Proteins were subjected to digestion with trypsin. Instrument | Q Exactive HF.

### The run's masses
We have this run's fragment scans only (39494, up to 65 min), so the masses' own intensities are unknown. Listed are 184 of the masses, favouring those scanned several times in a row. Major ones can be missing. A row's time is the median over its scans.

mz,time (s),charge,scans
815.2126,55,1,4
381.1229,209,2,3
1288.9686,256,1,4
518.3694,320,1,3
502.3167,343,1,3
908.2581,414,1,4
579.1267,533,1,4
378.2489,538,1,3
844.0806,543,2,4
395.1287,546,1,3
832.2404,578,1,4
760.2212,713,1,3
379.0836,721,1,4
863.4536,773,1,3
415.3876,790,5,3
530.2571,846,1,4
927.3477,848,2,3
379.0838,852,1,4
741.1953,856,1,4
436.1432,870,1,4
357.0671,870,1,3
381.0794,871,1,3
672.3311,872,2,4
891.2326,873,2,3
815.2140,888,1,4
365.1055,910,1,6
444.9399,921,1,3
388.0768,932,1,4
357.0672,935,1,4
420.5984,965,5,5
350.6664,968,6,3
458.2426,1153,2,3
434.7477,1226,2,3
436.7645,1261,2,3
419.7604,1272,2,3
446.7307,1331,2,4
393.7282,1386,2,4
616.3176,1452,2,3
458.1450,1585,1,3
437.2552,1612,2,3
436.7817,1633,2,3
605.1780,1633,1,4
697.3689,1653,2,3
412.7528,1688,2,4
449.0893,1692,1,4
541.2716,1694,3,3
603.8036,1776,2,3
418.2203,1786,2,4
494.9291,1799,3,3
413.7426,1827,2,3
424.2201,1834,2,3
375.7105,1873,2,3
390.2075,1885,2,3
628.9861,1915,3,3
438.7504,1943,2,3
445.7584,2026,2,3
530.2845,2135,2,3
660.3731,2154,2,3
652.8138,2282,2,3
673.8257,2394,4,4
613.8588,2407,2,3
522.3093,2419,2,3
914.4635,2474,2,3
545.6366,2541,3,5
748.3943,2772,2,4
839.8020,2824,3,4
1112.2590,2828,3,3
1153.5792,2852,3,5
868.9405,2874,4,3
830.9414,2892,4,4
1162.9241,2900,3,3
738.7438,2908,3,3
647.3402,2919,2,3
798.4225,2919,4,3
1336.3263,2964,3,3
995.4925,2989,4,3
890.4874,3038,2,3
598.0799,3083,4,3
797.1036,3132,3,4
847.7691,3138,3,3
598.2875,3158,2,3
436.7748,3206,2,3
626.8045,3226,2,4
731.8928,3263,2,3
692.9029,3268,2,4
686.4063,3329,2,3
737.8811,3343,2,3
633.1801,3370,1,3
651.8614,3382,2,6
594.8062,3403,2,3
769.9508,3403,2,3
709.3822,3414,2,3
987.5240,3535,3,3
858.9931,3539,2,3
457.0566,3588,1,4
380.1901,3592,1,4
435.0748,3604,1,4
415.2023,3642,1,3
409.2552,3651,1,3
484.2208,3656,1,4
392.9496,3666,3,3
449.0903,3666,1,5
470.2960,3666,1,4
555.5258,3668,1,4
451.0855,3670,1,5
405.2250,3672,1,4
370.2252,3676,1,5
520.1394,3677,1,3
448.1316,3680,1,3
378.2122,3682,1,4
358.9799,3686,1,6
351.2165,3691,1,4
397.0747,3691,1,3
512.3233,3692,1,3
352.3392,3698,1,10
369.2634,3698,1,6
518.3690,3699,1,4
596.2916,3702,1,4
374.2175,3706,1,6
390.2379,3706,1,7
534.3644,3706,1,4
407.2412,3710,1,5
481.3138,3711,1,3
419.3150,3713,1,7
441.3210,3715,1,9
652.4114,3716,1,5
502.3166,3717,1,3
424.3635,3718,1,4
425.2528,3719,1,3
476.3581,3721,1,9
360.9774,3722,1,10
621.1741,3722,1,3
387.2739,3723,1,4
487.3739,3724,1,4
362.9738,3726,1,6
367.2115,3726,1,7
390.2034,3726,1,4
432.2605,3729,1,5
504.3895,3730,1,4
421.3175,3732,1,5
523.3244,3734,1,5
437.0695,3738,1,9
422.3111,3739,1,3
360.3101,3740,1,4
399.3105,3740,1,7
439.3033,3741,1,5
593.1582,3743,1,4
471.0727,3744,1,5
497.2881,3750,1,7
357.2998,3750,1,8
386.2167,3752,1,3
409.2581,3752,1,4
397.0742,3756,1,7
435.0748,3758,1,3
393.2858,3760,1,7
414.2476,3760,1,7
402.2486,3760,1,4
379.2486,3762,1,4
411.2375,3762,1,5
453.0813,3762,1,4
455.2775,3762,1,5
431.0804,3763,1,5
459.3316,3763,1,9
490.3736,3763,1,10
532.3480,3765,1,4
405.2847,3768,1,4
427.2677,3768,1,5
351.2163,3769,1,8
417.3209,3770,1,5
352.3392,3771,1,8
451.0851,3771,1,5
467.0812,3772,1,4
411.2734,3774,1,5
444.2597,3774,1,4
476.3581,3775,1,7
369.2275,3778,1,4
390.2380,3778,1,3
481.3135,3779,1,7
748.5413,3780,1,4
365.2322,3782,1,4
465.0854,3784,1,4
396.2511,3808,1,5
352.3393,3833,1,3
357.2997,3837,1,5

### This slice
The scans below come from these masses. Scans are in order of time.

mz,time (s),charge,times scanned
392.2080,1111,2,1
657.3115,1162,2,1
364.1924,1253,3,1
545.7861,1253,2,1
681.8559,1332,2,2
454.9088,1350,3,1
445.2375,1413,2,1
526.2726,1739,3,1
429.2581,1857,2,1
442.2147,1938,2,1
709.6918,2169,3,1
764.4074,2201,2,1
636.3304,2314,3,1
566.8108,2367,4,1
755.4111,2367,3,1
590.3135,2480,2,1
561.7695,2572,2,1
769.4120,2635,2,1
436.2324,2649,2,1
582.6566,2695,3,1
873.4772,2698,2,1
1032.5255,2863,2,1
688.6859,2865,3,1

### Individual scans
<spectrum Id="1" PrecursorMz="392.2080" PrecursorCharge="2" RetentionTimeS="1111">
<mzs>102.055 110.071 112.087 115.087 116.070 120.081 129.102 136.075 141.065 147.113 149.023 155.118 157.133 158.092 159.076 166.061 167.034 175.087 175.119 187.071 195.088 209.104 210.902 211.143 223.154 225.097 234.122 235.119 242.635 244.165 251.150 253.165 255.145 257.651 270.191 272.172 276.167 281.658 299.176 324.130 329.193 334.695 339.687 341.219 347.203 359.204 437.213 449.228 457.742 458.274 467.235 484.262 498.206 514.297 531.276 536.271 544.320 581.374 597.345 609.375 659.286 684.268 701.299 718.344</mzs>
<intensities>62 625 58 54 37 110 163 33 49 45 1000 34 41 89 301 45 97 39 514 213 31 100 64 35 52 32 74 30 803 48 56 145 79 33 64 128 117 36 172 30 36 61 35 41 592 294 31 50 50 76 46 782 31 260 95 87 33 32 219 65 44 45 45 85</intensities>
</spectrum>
Likeliest peptide: no reliable match

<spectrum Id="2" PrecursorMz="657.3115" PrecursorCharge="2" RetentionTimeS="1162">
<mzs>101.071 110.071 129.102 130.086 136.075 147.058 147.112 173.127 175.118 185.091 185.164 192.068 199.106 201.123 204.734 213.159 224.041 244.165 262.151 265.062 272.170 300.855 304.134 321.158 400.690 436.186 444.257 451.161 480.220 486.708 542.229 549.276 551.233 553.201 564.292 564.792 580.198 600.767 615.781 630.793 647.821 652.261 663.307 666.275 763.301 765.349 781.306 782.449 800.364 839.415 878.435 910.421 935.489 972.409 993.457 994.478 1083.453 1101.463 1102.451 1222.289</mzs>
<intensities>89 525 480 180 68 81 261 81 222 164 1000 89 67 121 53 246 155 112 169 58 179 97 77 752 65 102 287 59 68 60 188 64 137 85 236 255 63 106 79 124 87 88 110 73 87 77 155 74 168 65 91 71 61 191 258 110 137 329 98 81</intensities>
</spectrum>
Likeliest peptide: LVEGDHNIDC[+71.0371]K, 0.90
Peak annotations:
147.112: y1 +K
321.158: y2 +C[+71.0371]
436.186: y3 +D
549.276: y4 +I
663.307: y5 +N
800.364: y6 +H
400.690: y6++
972.409: y8 +GD
486.708: y8++
1101.463: y9 +E
551.233: y9++
600.767: y10++ +V
213.159: b2 +LV
765.349: b7
878.435: b8 +I
993.457: b9 +D
129.102: y1-H2O
130.086: y1-NH3
304.134: y2-NH3
1083.453: y9-H2O
542.229: y9-H2O++
185.164: a2
480.220: internal DHNI
110.071: imm(H)

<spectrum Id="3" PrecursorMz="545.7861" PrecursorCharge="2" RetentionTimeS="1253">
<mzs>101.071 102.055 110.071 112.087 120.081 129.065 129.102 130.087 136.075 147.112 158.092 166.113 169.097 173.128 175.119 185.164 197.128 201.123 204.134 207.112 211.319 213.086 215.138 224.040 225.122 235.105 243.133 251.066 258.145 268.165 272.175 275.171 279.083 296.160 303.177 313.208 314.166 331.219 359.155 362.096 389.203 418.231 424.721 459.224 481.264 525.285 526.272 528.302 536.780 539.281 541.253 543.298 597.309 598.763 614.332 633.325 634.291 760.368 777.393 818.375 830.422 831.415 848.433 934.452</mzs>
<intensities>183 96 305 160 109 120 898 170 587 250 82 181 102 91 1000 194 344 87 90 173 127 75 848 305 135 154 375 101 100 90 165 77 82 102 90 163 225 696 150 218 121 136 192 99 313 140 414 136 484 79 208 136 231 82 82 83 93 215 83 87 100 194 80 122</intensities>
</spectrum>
Likeliest peptide: ELAYAPDRR, 0.99
Peak annotations:
175.119: y1 +R
331.219: y2 +R
543.298: y4 +PD
614.332: y5 +A
777.393: y6 +Y
389.203: y6++
848.433: y7 +A
424.721: y7++
481.264: y8++ +L
243.133: b2 +EL
314.166: b3 +A
158.092: y1-NH3
313.208: y2-H2O
525.285: y4-H2O
526.272: y4-NH3
597.309: y5-NH3
760.368: y6-NH3
830.422: y7-H2O
831.415: y7-NH3
225.122: b2-H2O
296.160: b3-H2O
459.224: b4-H2O
102.055: a1
215.138: a2
536.780: precursor-H2O++
169.097: internal AP
207.112: internal AY-CO
213.086: internal PD
235.105: internal AY
112.087: imm(R-NH3)
136.075: imm(Y)

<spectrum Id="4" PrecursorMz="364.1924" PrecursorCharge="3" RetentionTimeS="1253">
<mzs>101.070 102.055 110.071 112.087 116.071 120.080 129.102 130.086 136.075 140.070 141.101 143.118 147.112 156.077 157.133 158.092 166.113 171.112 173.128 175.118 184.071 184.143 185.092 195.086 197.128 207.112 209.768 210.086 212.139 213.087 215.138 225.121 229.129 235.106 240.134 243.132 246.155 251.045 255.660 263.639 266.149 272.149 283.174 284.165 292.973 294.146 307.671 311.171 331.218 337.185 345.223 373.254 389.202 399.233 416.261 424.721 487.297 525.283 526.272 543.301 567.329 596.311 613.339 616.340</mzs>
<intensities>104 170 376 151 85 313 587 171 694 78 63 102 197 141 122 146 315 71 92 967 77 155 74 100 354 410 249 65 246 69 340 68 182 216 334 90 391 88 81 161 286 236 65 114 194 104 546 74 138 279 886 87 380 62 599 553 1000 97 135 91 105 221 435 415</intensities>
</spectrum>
The same neutral mass as scan 3, at another charge and at about the same time. Recurring here: scan 3's b2, y1, y2, y4, y6++ and y7++.
Likeliest peptide: ELAYAPDRR, 0.99
Peak annotations:
175.118: y1 +R
331.218: y2 +R
166.113: y2++
543.301: y4 +PD
272.149: y4++
307.671: y5++ +A
389.202: y6++ +Y
424.721: y7++ +A
243.132: b2 +EL
158.092: y1-NH3
525.283: y4-H2O
526.272: y4-NH3
263.639: y4-NH3++
225.121: b2-H2O
102.055: a1
215.138: a2
112.087: imm(R-NH3)
136.075: imm(Y)

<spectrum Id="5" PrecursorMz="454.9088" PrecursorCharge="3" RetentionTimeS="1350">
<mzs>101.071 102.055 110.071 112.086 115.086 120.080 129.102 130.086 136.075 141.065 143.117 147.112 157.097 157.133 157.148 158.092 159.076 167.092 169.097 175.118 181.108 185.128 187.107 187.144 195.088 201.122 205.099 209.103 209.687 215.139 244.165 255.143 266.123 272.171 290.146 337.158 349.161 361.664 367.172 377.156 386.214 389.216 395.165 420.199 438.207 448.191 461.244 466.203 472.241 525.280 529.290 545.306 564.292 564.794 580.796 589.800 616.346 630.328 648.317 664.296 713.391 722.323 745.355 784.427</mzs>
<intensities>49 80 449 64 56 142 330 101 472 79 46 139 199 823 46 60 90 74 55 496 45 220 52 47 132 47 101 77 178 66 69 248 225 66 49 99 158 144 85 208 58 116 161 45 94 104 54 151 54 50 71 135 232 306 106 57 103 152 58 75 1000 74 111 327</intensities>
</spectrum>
Likeliest peptide: ALEAGHAPAGVVDR, 0.99
Peak annotations:
175.118: y1 +R
290.146: y2 +D
389.216: y3 +V
545.306: y5 +GV
616.346: y6 +A
713.391: y7 +P
784.427: y8 +A
461.244: y9++ +H
525.280: y11++ +AG
589.800: y12++ +E
185.128: b2 +AL
158.092: y1-NH3
580.796: y12-H2O++
157.133: a2
129.102: internal GV-CO
157.097: internal GV
167.092: internal GH-CO
169.097: internal AP
181.108: internal HA-CO
195.088: internal GH
209.103: internal HA
266.123: internal AGH
395.165: internal EAGH
102.055: imm(E)
110.071: imm(H)
112.086: imm(R-NH3)

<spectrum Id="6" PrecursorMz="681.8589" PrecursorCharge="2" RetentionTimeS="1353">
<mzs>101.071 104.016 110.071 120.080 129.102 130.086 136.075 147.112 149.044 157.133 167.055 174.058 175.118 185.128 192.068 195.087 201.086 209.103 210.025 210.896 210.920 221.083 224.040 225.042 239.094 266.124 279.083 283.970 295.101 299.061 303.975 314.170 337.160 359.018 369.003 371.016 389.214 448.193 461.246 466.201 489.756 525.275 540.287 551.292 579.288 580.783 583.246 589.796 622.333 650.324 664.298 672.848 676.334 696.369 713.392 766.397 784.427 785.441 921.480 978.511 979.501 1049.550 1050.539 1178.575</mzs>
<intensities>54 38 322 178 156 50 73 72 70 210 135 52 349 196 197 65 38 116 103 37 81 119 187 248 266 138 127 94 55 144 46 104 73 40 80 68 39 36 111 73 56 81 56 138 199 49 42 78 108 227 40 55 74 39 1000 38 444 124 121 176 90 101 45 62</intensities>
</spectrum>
Same neutral mass as scan 5, in a different charge state and at about the same time. The peaks in common include that scan's b2, y1, y3, y7, y8, y9++, y11++ and y12++.
Likeliest peptide: ALEAGHAPAGVVDR, 0.99
Peak annotations:
175.118: y1 +R
389.214: y3 +VD
713.392: y7
784.427: y8 +A
921.480: y9 +H
461.246: y9++
978.511: y10 +G
489.756: y10++
1049.550: y11 +A
525.275: y11++
1178.575: y12 +E
589.796: y12++
185.128: b2 +AL
314.170: b3 +E
579.288: b6 +AGH
650.324: b7 +A
696.369: y7-NH3
157.133: a2
551.292: a6
622.333: a7
672.848: precursor-H2O++
195.087: internal GH
201.086: internal EA
209.103: internal HA
266.124: internal AGH
337.160: internal AGHA
110.071: imm(H)

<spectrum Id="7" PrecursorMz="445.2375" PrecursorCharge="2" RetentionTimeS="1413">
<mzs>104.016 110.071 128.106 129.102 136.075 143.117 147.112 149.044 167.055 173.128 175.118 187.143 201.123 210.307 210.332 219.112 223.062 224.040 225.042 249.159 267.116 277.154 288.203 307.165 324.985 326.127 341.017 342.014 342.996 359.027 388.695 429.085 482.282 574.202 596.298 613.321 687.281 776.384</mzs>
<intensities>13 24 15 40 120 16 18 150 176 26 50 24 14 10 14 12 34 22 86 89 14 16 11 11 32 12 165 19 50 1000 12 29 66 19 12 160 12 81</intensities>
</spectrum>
Likeliest peptide: IYMGHLR, 0.99
Peak annotations:
175.118: y1 +R
288.203: y2 +L
482.282: y4 +GH
613.321: y5 +M
307.165: y5++
776.384: y6 +Y
388.695: y6++
277.154: b2 +IY
596.298: y5-NH3
249.159: a2
326.127: internal MGH
110.071: imm(H)
136.075: imm(Y)

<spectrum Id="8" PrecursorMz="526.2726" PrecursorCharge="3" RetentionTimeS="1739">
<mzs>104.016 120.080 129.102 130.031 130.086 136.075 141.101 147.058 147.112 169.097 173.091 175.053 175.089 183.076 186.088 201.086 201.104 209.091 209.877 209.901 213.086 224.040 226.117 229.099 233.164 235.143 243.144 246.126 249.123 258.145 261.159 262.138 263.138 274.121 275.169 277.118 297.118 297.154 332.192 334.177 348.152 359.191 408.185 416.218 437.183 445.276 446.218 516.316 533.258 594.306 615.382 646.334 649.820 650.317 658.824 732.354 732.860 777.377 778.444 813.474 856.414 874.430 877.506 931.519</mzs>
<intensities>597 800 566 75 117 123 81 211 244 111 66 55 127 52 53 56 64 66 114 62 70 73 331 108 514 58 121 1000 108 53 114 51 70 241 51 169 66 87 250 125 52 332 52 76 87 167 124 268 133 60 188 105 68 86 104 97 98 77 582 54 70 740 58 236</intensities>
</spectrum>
Likeliest peptide: IFEANKPMLSSPDK, 0.99
Peak annotations:
147.112: y1 +K
262.138: y2 +D
359.191: y3 +P
446.218: y4 +S
533.258: y5 +S
646.334: y6 +L
777.377: y7 +M
874.430: y8 +P
594.306: y11++ +ANK
658.824: y12++ +E
732.354: y13++ +F
261.159: b2 +IF
129.102: y1-H2O
130.086: y1-NH3
856.414: y8-H2O
650.317: y12-NH3++
243.144: b2-H2O
649.820: b12-NH3++
233.164: a2
348.152: internal FEA
120.080: imm(F)
732.860: y13++ iso1

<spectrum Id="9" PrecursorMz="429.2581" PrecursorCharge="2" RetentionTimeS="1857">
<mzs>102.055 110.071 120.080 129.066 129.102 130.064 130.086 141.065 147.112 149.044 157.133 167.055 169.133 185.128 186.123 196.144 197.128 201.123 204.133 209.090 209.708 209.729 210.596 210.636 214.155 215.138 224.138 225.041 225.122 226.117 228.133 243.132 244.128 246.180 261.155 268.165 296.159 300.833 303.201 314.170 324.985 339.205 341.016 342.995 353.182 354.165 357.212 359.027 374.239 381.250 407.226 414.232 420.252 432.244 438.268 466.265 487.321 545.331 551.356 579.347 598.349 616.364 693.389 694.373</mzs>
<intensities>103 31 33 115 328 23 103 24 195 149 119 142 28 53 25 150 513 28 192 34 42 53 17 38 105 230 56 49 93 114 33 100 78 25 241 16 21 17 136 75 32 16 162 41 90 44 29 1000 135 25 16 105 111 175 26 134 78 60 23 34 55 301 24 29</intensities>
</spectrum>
Likeliest peptide: QIELLNK, 0.98
Peak annotations:
147.112: y1 +K
261.155: y2 +N
374.239: y3 +L
487.321: y4 +L
616.364: y5 +E
129.102: y1-H2O
130.086: y1-NH3
244.128: y2-NH3
357.212: y3-NH3
598.349: y5-H2O
224.138: b2-H2O
225.122: b2-NH3
353.182: b3-H2O
354.165: b3-NH3
466.265: b4-H2O
579.347: b5-H2O
693.389: b6-H2O
694.373: b6-NH3
214.155: a2
420.252: precursor-H2O++
102.055: imm(E)

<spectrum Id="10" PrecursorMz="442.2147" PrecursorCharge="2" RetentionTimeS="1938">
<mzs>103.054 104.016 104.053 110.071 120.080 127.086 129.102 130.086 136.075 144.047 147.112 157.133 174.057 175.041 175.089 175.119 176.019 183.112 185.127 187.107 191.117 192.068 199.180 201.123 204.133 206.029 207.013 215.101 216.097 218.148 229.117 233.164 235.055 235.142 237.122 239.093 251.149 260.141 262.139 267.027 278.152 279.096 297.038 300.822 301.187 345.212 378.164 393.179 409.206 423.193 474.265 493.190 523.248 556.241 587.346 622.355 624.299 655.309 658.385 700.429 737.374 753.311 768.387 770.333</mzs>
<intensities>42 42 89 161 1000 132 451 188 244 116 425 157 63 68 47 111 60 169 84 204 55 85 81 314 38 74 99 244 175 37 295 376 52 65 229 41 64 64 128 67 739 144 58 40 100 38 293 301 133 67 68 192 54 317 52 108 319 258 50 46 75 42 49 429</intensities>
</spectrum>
Likeliest peptide: IDVYDMK, 0.99
Peak annotations:
147.112: y1 +K
278.152: y2 +M
393.179: y3 +D
556.241: y4 +Y
655.309: y5 +V
770.333: y6 +D
229.117: b2 +ID
129.102: y1-H2O
130.086: y1-NH3
260.141: y2-H2O
753.311: y6-NH3
201.123: a2
378.164: internal DVY
493.190: internal DVYD
104.053: imm(M)
136.075: imm(Y)

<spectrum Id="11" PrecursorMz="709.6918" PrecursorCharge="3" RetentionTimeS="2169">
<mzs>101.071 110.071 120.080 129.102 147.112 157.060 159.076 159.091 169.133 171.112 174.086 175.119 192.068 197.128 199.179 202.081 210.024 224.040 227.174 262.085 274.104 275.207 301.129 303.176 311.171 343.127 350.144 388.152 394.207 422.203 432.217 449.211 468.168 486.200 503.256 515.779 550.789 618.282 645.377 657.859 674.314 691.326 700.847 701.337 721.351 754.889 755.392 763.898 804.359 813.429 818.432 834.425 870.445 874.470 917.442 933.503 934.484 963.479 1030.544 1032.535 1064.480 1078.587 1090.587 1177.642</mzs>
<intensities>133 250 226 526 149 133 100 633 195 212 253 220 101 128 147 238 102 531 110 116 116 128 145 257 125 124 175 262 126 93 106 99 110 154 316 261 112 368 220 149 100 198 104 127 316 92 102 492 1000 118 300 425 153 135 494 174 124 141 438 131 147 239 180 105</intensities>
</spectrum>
Likeliest peptide: NSWNVPDHVGQTGFEALKK, 0.99
Peak annotations:
147.112: y1 +K
275.207: y2 +K
1078.587: y10
1177.642: y11 +V
657.859: y12++ +H
763.898: y14++ +PD
813.429: y15++ +V
870.445: y16++ +N
963.479: y17++ +W
202.081: b2 +NS
129.102: y1-H2O
754.889: y14-H2O++
755.392: y14-NH3++
174.086: a2
311.171: internal NVP
350.144: internal PDH
449.211: internal VPDH
101.071: imm(Q)
110.071: imm(H)
120.080: imm(F)
159.091: imm(W)

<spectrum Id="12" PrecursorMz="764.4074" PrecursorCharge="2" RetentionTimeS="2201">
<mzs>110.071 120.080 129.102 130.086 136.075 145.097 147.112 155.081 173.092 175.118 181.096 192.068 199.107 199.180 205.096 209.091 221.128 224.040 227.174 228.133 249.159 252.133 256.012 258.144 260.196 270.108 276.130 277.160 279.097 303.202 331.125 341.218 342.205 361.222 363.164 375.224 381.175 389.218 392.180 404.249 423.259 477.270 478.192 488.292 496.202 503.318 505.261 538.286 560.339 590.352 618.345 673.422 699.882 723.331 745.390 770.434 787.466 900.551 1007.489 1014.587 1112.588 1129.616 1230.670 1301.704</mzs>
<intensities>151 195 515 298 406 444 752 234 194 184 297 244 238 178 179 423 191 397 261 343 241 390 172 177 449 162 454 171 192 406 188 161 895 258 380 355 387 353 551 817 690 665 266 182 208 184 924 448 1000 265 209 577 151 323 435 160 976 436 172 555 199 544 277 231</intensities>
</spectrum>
Likeliest peptide: EPATDNLNLGVTGVK, 0.99
Peak annotations:
147.112: y1 +K
303.202: y3 +GV
404.249: y4 +T
503.318: y5 +V
560.339: y6 +G
673.422: y7 +L
787.466: y8 +N
900.551: y9 +L
1014.587: y10 +N
1129.616: y11 +D
1230.670: y12 +T
1301.704: y13 +A
699.882: y14++ +P
129.102: y1-H2O
130.086: y1-NH3
770.434: y8-NH3
1112.588: y11-NH3
209.091: b2-H2O
381.175: b4-H2O
496.202: b5-H2O
723.331: b7-H2O
199.107: a2
258.144: internal GVT
331.125: internal TDN
341.218: internal LNL

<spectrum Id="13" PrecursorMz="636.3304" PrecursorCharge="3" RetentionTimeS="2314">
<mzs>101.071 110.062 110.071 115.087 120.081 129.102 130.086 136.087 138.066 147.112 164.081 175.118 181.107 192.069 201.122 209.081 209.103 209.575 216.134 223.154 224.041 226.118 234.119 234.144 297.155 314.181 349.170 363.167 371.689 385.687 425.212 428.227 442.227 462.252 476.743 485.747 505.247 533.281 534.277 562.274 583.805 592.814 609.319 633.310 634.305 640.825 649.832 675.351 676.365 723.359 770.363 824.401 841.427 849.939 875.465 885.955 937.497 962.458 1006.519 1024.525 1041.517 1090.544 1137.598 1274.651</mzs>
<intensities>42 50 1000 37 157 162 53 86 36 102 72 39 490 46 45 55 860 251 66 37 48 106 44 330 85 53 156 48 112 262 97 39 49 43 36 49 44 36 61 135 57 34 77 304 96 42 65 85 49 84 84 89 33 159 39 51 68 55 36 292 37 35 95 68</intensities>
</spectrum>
Likeliest peptide: HAPQAQHISLTNFLDSK, 0.99
Peak annotations:
147.112: y1 +K
234.144: y2 +S
349.170: y3 +D
462.252: y4 +L
609.319: y5 +F
723.359: y6 +N
824.401: y7 +T
937.497: y8 +L
1024.525: y9 +S
1137.598: y10 +I
1274.651: y11 +H
849.939: y15++
209.103: b2 +HA
505.247: b5 +PQA
633.310: b6 +Q
770.363: b7 +H
385.687: b7++
442.227: b8++ +I
485.747: b9++ +S
592.814: b11++ +LT
649.832: b12++ +N
129.102: y1-H2O
130.086: y1-NH3
216.134: y2-H2O
1006.519: y9-H2O
841.427: y15-NH3++
476.743: b9-H2O++
533.281: b10-H2O++
583.805: b11-H2O++
640.825: b12-H2O++
181.107: a2
201.122: internal IS
226.118: internal PQ
297.155: internal APQ
363.167: internal TNF
425.212: internal PQAQ
562.274: internal PQAQH
675.351: internal PQAQHI
101.071: imm(Q)
110.071: imm(H)
120.081: imm(F)

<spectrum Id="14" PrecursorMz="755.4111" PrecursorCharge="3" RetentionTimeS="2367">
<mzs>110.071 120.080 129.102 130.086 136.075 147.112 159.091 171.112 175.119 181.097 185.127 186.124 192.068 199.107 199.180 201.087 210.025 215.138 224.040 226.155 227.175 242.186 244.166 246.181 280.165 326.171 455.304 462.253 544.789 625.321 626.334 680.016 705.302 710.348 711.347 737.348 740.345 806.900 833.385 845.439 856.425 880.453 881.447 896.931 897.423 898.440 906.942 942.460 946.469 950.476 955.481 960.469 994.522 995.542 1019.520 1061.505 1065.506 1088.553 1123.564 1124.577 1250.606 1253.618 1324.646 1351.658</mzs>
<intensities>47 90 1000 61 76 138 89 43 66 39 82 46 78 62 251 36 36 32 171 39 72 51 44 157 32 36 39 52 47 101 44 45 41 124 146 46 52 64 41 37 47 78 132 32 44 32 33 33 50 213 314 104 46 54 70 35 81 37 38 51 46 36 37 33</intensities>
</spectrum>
Likeliest peptide: LIKPTVGGFTGKDPLDYTDVK, 0.99
Peak annotations:
147.112: y1 +K
246.181: y2 +V
462.253: y4 +TD
625.321: y5 +Y
740.345: y6 +D
950.476: y8 +PL
1065.506: y9 +D
1250.606: y11 +GK
1351.658: y12 +T
806.900: y15++ +GGF
856.425: y16++ +V
906.942: y17++ +T
955.481: y18++ +P
1019.520: y19++ +K
680.016: y19+++
227.175: b2 +LI
129.102: y1-H2O
130.086: y1-NH3
898.440: y17-NH3++
946.469: y18-H2O++
199.180: a2
326.171: internal DPL
705.302: internal PLDYTD
120.080: imm(F)
136.075: imm(Y)

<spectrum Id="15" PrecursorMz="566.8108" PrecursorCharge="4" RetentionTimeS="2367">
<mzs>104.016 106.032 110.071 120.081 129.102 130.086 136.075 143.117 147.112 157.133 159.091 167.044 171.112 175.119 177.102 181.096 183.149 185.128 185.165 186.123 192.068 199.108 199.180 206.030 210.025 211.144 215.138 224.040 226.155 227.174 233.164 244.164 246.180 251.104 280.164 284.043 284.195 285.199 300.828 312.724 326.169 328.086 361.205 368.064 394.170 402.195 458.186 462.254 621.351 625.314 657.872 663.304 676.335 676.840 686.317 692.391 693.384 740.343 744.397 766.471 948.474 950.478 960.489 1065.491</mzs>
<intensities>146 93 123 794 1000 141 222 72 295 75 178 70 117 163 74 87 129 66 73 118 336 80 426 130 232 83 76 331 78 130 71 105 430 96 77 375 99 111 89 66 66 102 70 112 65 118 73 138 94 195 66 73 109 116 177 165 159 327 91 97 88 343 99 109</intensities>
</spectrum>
Same neutral mass as scan 14, at another charge and at about the same time. Recurring here: that scan's b2, y1, y2, y4, y5, y6, y8 and y9.
Likeliest peptide: LIKPTVGGFTGKDPLDYTDVK, 0.99
Peak annotations:
147.112: y1 +K
246.180: y2 +V
361.205: y3 +D
462.254: y4 +T
625.314: y5 +Y
740.343: y6 +D
950.478: y8 +PL
1065.491: y9 +D
676.335: y12++ +TGK
227.174: b2 +LI
766.471: b8
657.872: b13++
129.102: y1-H2O
130.086: y1-NH3
199.180: a2
326.169: internal DPL
402.195: internal TGKD
120.081: imm(F)
136.075: imm(Y)
676.840: y12++ iso1

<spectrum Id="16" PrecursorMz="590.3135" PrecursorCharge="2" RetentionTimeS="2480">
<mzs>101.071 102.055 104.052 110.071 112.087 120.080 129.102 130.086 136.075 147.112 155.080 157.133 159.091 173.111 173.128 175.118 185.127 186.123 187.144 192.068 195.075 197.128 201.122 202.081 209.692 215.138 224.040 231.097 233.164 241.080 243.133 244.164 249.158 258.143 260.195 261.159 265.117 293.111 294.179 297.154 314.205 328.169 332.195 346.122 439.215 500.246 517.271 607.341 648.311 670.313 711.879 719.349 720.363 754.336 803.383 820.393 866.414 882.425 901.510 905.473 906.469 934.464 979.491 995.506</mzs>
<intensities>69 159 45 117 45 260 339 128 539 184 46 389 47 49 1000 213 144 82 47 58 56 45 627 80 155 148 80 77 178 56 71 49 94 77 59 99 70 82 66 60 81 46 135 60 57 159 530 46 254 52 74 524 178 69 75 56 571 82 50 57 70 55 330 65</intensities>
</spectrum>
Likeliest peptide: TVIFAMPGSTR, 0.95
Peak annotations:
175.118: y1 +R
517.271: y5
648.311: y6 +M
719.349: y7 +A
866.414: y8 +F
979.491: y9 +I
201.122: b2 +TV
314.205: b3 +I
500.246: y5-NH3
173.128: a2
155.080: internal PG
233.164: internal IF-CO
261.159: internal IF
332.195: internal IFA
104.052: imm(M)
112.087: imm(R-NH3)
120.080: imm(F)

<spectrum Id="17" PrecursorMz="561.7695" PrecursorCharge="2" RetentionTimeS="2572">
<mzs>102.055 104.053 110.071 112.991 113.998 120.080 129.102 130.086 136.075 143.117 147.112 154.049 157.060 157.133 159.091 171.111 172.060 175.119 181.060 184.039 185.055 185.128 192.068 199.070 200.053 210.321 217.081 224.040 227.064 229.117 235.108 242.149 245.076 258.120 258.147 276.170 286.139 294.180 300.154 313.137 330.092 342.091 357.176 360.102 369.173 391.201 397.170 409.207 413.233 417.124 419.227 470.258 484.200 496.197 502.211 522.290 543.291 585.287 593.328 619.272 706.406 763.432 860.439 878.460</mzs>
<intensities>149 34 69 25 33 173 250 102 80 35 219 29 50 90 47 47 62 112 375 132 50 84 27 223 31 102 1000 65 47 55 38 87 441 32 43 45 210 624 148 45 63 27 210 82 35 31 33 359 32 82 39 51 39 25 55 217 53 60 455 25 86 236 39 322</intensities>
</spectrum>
Likeliest peptide: DEDGLAIDFK, 0.99
Peak annotations:
147.112: y1 +K
294.180: y2 +F
409.207: y3 +D
522.290: y4 +I
593.328: y5 +A
706.406: y6 +L
763.432: y7 +G
878.460: y8 +D
245.076: b2 +DE
360.102: b3 +D
417.124: b4 +G
129.102: y1-H2O
130.086: y1-NH3
276.170: y2-H2O
391.201: y3-H2O
227.064: b2-H2O
342.091: b3-H2O
217.081: a2
143.117: internal GL-CO
157.133: internal LA-CO
171.111: internal GL
185.128: internal LA
229.117: internal ID
242.149: internal GLA
286.139: internal DGL
300.154: internal AID
357.176: internal DGLA
102.055: imm(E)
120.080: imm(F)

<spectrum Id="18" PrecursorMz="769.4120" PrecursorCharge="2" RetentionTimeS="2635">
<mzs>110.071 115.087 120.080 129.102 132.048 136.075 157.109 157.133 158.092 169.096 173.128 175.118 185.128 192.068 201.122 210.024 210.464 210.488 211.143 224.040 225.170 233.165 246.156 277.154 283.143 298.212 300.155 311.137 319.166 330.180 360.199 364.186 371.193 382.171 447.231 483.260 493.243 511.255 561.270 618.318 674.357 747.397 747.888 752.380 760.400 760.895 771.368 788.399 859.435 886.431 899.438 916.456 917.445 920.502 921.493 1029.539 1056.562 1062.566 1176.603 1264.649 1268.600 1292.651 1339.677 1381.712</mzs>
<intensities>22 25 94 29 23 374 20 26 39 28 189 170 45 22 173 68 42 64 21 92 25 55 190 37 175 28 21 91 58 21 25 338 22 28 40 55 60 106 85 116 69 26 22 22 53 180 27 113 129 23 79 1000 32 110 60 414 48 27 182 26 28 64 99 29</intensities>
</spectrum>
Likeliest peptide: RLAFLGFDAATEAR, 0.60
Peak annotations:
175.118: y1 +R
246.156: y2 +A
618.318: y6
1381.712: y13
920.502: b8
1062.566: b10 +AA
1292.651: b12 +TE
157.109: y1-H2O
158.092: y1-NH3
760.400: precursor-H2O++
760.895: precursor-NH3++
120.080: imm(F)
Another precursor seems to contribute: SIYFIGANLNSGQR, charge 2, m/z 770.40; its peaks: b2 201.122, y3 360.199, b3 364.186, y4 447.231, b4 511.255, y5 561.270, y6 674.357, y7 788.399, y8 859.435, y9 916.456, y10 1029.539, y11 1176.603, y12 1339.677

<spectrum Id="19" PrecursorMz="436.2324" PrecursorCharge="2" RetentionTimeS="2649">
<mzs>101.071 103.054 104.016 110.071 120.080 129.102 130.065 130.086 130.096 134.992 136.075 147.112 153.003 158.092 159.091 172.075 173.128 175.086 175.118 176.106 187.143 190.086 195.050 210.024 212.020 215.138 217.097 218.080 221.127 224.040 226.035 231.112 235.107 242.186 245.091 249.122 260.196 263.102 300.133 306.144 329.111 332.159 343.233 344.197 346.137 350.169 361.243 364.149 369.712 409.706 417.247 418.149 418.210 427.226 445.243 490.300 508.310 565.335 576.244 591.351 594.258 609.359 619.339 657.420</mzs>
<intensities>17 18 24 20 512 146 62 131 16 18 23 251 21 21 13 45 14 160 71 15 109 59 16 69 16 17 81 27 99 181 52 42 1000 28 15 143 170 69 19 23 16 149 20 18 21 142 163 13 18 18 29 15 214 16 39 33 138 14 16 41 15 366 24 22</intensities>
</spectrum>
Likeliest peptide: DFTFTIK, 0.99
Peak annotations:
147.112: y1 +K
260.196: y2 +I
361.243: y3 +T
508.310: y4 +F
609.359: y5 +T
263.102: b2 +DF
364.149: b3 +T
129.102: y1-H2O
130.086: y1-NH3
242.186: y2-H2O
343.233: y3-H2O
490.300: y4-H2O
591.351: y5-H2O
369.712: y6-H2O++
245.091: b2-H2O
346.137: b3-H2O
594.258: b5-H2O
235.107: a2
427.226: precursor-H2O++
187.143: internal TI-CO
215.138: internal TI
221.127: internal FT-CO
231.112: internal FT-H2O
249.122: internal FT
332.159: internal TFT-H2O
350.169: internal TFT
120.080: imm(F)

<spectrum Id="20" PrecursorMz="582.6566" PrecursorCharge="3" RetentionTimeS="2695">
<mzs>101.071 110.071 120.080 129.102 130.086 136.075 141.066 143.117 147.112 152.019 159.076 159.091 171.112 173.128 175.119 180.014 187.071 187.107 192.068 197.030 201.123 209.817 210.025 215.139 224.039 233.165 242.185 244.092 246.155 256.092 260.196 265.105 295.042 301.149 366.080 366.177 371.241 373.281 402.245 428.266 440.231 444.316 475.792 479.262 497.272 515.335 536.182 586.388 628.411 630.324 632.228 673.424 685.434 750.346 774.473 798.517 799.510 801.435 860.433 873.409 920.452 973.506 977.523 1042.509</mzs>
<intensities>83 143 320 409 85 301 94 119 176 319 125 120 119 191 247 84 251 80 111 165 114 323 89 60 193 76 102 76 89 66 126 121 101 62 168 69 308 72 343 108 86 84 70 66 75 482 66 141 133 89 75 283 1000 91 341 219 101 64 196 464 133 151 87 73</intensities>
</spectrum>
Likeliest peptide: KLWSDQDVTSAAALLK, 0.90
Peak annotations:
147.112: y1 +K
260.196: y2 +L
373.281: y3 +L
444.316: y4 +A
586.388: y6 +AA
673.424: y7 +S
774.473: y8 +T
440.231: y13+++
242.185: b2 +KL
428.266: b3 +W
630.324: b5 +SD
873.409: b7 +QD
129.102: y1-H2O
130.086: y1-NH3
301.149: internal SAAA
101.071: imm(Q)
159.091: imm(W)

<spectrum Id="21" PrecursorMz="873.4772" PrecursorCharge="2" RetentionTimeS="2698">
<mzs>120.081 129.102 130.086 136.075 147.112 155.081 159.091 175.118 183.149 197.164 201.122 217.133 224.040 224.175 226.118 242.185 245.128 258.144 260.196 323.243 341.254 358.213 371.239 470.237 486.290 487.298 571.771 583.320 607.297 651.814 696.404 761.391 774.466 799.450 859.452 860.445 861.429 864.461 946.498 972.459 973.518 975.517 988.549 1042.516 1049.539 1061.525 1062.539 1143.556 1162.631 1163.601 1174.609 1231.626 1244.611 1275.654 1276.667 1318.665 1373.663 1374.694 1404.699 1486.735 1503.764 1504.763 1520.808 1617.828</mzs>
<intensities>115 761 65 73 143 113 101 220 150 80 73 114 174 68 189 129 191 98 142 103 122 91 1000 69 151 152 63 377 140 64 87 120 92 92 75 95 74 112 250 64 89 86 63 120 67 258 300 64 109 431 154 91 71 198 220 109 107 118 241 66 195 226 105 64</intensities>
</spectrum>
Same neutral mass as scan 20, in a different charge state and at about the same time. The peaks in common include that scan's b2, y1, y2 and y8.
Likeliest peptide: KLWSDQDVTSAAALLK, 0.98
Peak annotations:
147.112: y1 +K
260.196: y2 +L
774.466: y8
988.549: y10 +DV
1231.626: y12 +DQ
1318.665: y13 +S
1504.763: y14 +W
1617.828: y15 +L
242.185: b2 +KL
972.459: b8
651.814: b12++
1373.663: b13 +A
1486.735: b14 +L
129.102: y1-H2O
130.086: y1-NH3
224.175: b2-H2O
571.771: b10-H2O++
607.297: b11-H2O++
864.461: precursor-H2O++
159.091: imm(W)
Another precursor seems to contribute: KLVETLDSYIPDPVR, charge 2, m/z 872.98; its peaks: y1 175.118, b3 341.254, y3 371.239, b7 799.450, y8 946.498, b9 1049.539, y9 1061.525, b10 1162.631, y11 1275.654, y13 1503.764

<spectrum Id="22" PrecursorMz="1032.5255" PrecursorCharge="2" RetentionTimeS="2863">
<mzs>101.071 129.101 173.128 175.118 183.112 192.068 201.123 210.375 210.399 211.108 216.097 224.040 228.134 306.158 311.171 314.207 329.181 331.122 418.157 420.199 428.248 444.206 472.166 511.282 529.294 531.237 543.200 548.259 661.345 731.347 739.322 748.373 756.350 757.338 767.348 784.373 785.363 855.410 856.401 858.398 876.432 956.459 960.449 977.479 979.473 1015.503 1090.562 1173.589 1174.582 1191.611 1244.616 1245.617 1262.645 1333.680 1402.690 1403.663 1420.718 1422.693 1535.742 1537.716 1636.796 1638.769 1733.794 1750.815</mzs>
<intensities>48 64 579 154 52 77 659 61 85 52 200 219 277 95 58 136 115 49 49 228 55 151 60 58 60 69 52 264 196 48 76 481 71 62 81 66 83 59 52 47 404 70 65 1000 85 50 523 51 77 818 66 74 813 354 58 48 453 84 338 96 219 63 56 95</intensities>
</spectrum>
Likeliest peptide: TVLNTDSAATLTQSLQNMR, 0.99
Peak annotations:
175.118: y1 +R
306.158: y2 +M
420.199: y3 +N
548.259: y4 +Q
661.345: y5 +L
748.373: y6 +S
876.432: y7 +Q
977.479: y8 +T
1090.562: y9 +L
1191.611: y10 +T
1262.645: y11 +A
1333.680: y12 +A
1420.718: y13 +S
1535.742: y14 +D
1636.796: y15 +T
201.123: b2 +TV
314.207: b3 +L
428.248: b4 +N
529.294: b5 +T
731.347: b7 +DS
531.237: y4-NH3
960.449: y8-NH3
1173.589: y10-H2O
1174.582: y10-NH3
1245.617: y11-NH3
1733.794: y16-NH3
183.112: b2-H2O
511.282: b5-H2O
784.373: b8-H2O
785.363: b8-NH3
855.410: b9-H2O
856.401: b9-NH3
956.459: b10-H2O
173.128: a2
216.097: internal NT
228.134: internal LN
311.171: internal LNT-H2O
329.181: internal LNT
331.122: internal NTD
418.157: internal NTDS
444.206: internal LNTD
101.071: imm(Q)

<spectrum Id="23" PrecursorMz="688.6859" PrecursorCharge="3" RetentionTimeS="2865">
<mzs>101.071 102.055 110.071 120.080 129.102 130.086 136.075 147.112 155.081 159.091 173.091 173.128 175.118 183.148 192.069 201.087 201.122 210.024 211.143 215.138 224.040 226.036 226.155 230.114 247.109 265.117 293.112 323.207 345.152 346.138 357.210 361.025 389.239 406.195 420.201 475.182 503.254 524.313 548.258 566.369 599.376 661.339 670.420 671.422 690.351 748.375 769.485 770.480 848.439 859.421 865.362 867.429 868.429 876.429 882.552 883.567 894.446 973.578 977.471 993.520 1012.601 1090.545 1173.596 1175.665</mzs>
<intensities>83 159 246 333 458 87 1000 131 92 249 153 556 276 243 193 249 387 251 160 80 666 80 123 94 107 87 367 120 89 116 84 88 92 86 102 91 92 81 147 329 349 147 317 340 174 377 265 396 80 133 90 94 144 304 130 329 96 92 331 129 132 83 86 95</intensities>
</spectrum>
The same neutral mass as scan 22, in a different charge state and at about the same time. The peaks in common include that scan's y1, y3, y4, y5, y6, y7, y8 and y9.
Likeliest peptide: TVLNTDSAATLTQSLQNMR, 0.90
Peak annotations:
175.118: y1 +R
420.201: y3 +NM
548.258: y4 +Q
661.339: y5 +L
748.375: y6 +S
876.429: y7 +Q
977.471: y8 +T
1090.545: y9 +L
201.122: b2 +TV
1173.596: y10-H2O
173.128: a2
230.114: internal SAA
357.210: internal AATL
101.071: imm(Q)

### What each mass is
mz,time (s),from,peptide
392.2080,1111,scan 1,unassigned
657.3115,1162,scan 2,LVEGDHNIDC[+71.0371]K
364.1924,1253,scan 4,ELAYAPDRR
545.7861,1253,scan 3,ELAYAPDRR
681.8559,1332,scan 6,ALEAGHAPAGVVDR
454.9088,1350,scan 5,ALEAGHAPAGVVDR
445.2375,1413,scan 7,IYMGHLR
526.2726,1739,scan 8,IFEANKPMLSSPDK
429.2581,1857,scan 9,QIELLNK
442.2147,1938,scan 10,IDVYDMK
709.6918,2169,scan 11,NSWNVPDHVGQTGFEALKK
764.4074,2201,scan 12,EPATDNLNLGVTGVK
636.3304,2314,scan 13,HAPQAQHISLTNFLDSK
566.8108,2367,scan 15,LIKPTVGGFTGKDPLDYTDVK
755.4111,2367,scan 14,LIKPTVGGFTGKDPLDYTDVK
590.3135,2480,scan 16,TVIFAMPGSTR
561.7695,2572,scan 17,DEDGLAIDFK
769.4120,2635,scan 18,RLAFLGFDAATEAR (uncertain)
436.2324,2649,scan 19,DFTFTIK
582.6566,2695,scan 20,KLWSDQDVTSAAALLK
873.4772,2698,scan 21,KLWSDQDVTSAAALLK
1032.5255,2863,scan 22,TVLNTDSAATLTQSLQNMR
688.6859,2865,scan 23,TVLNTDSAATLTQSLQNMR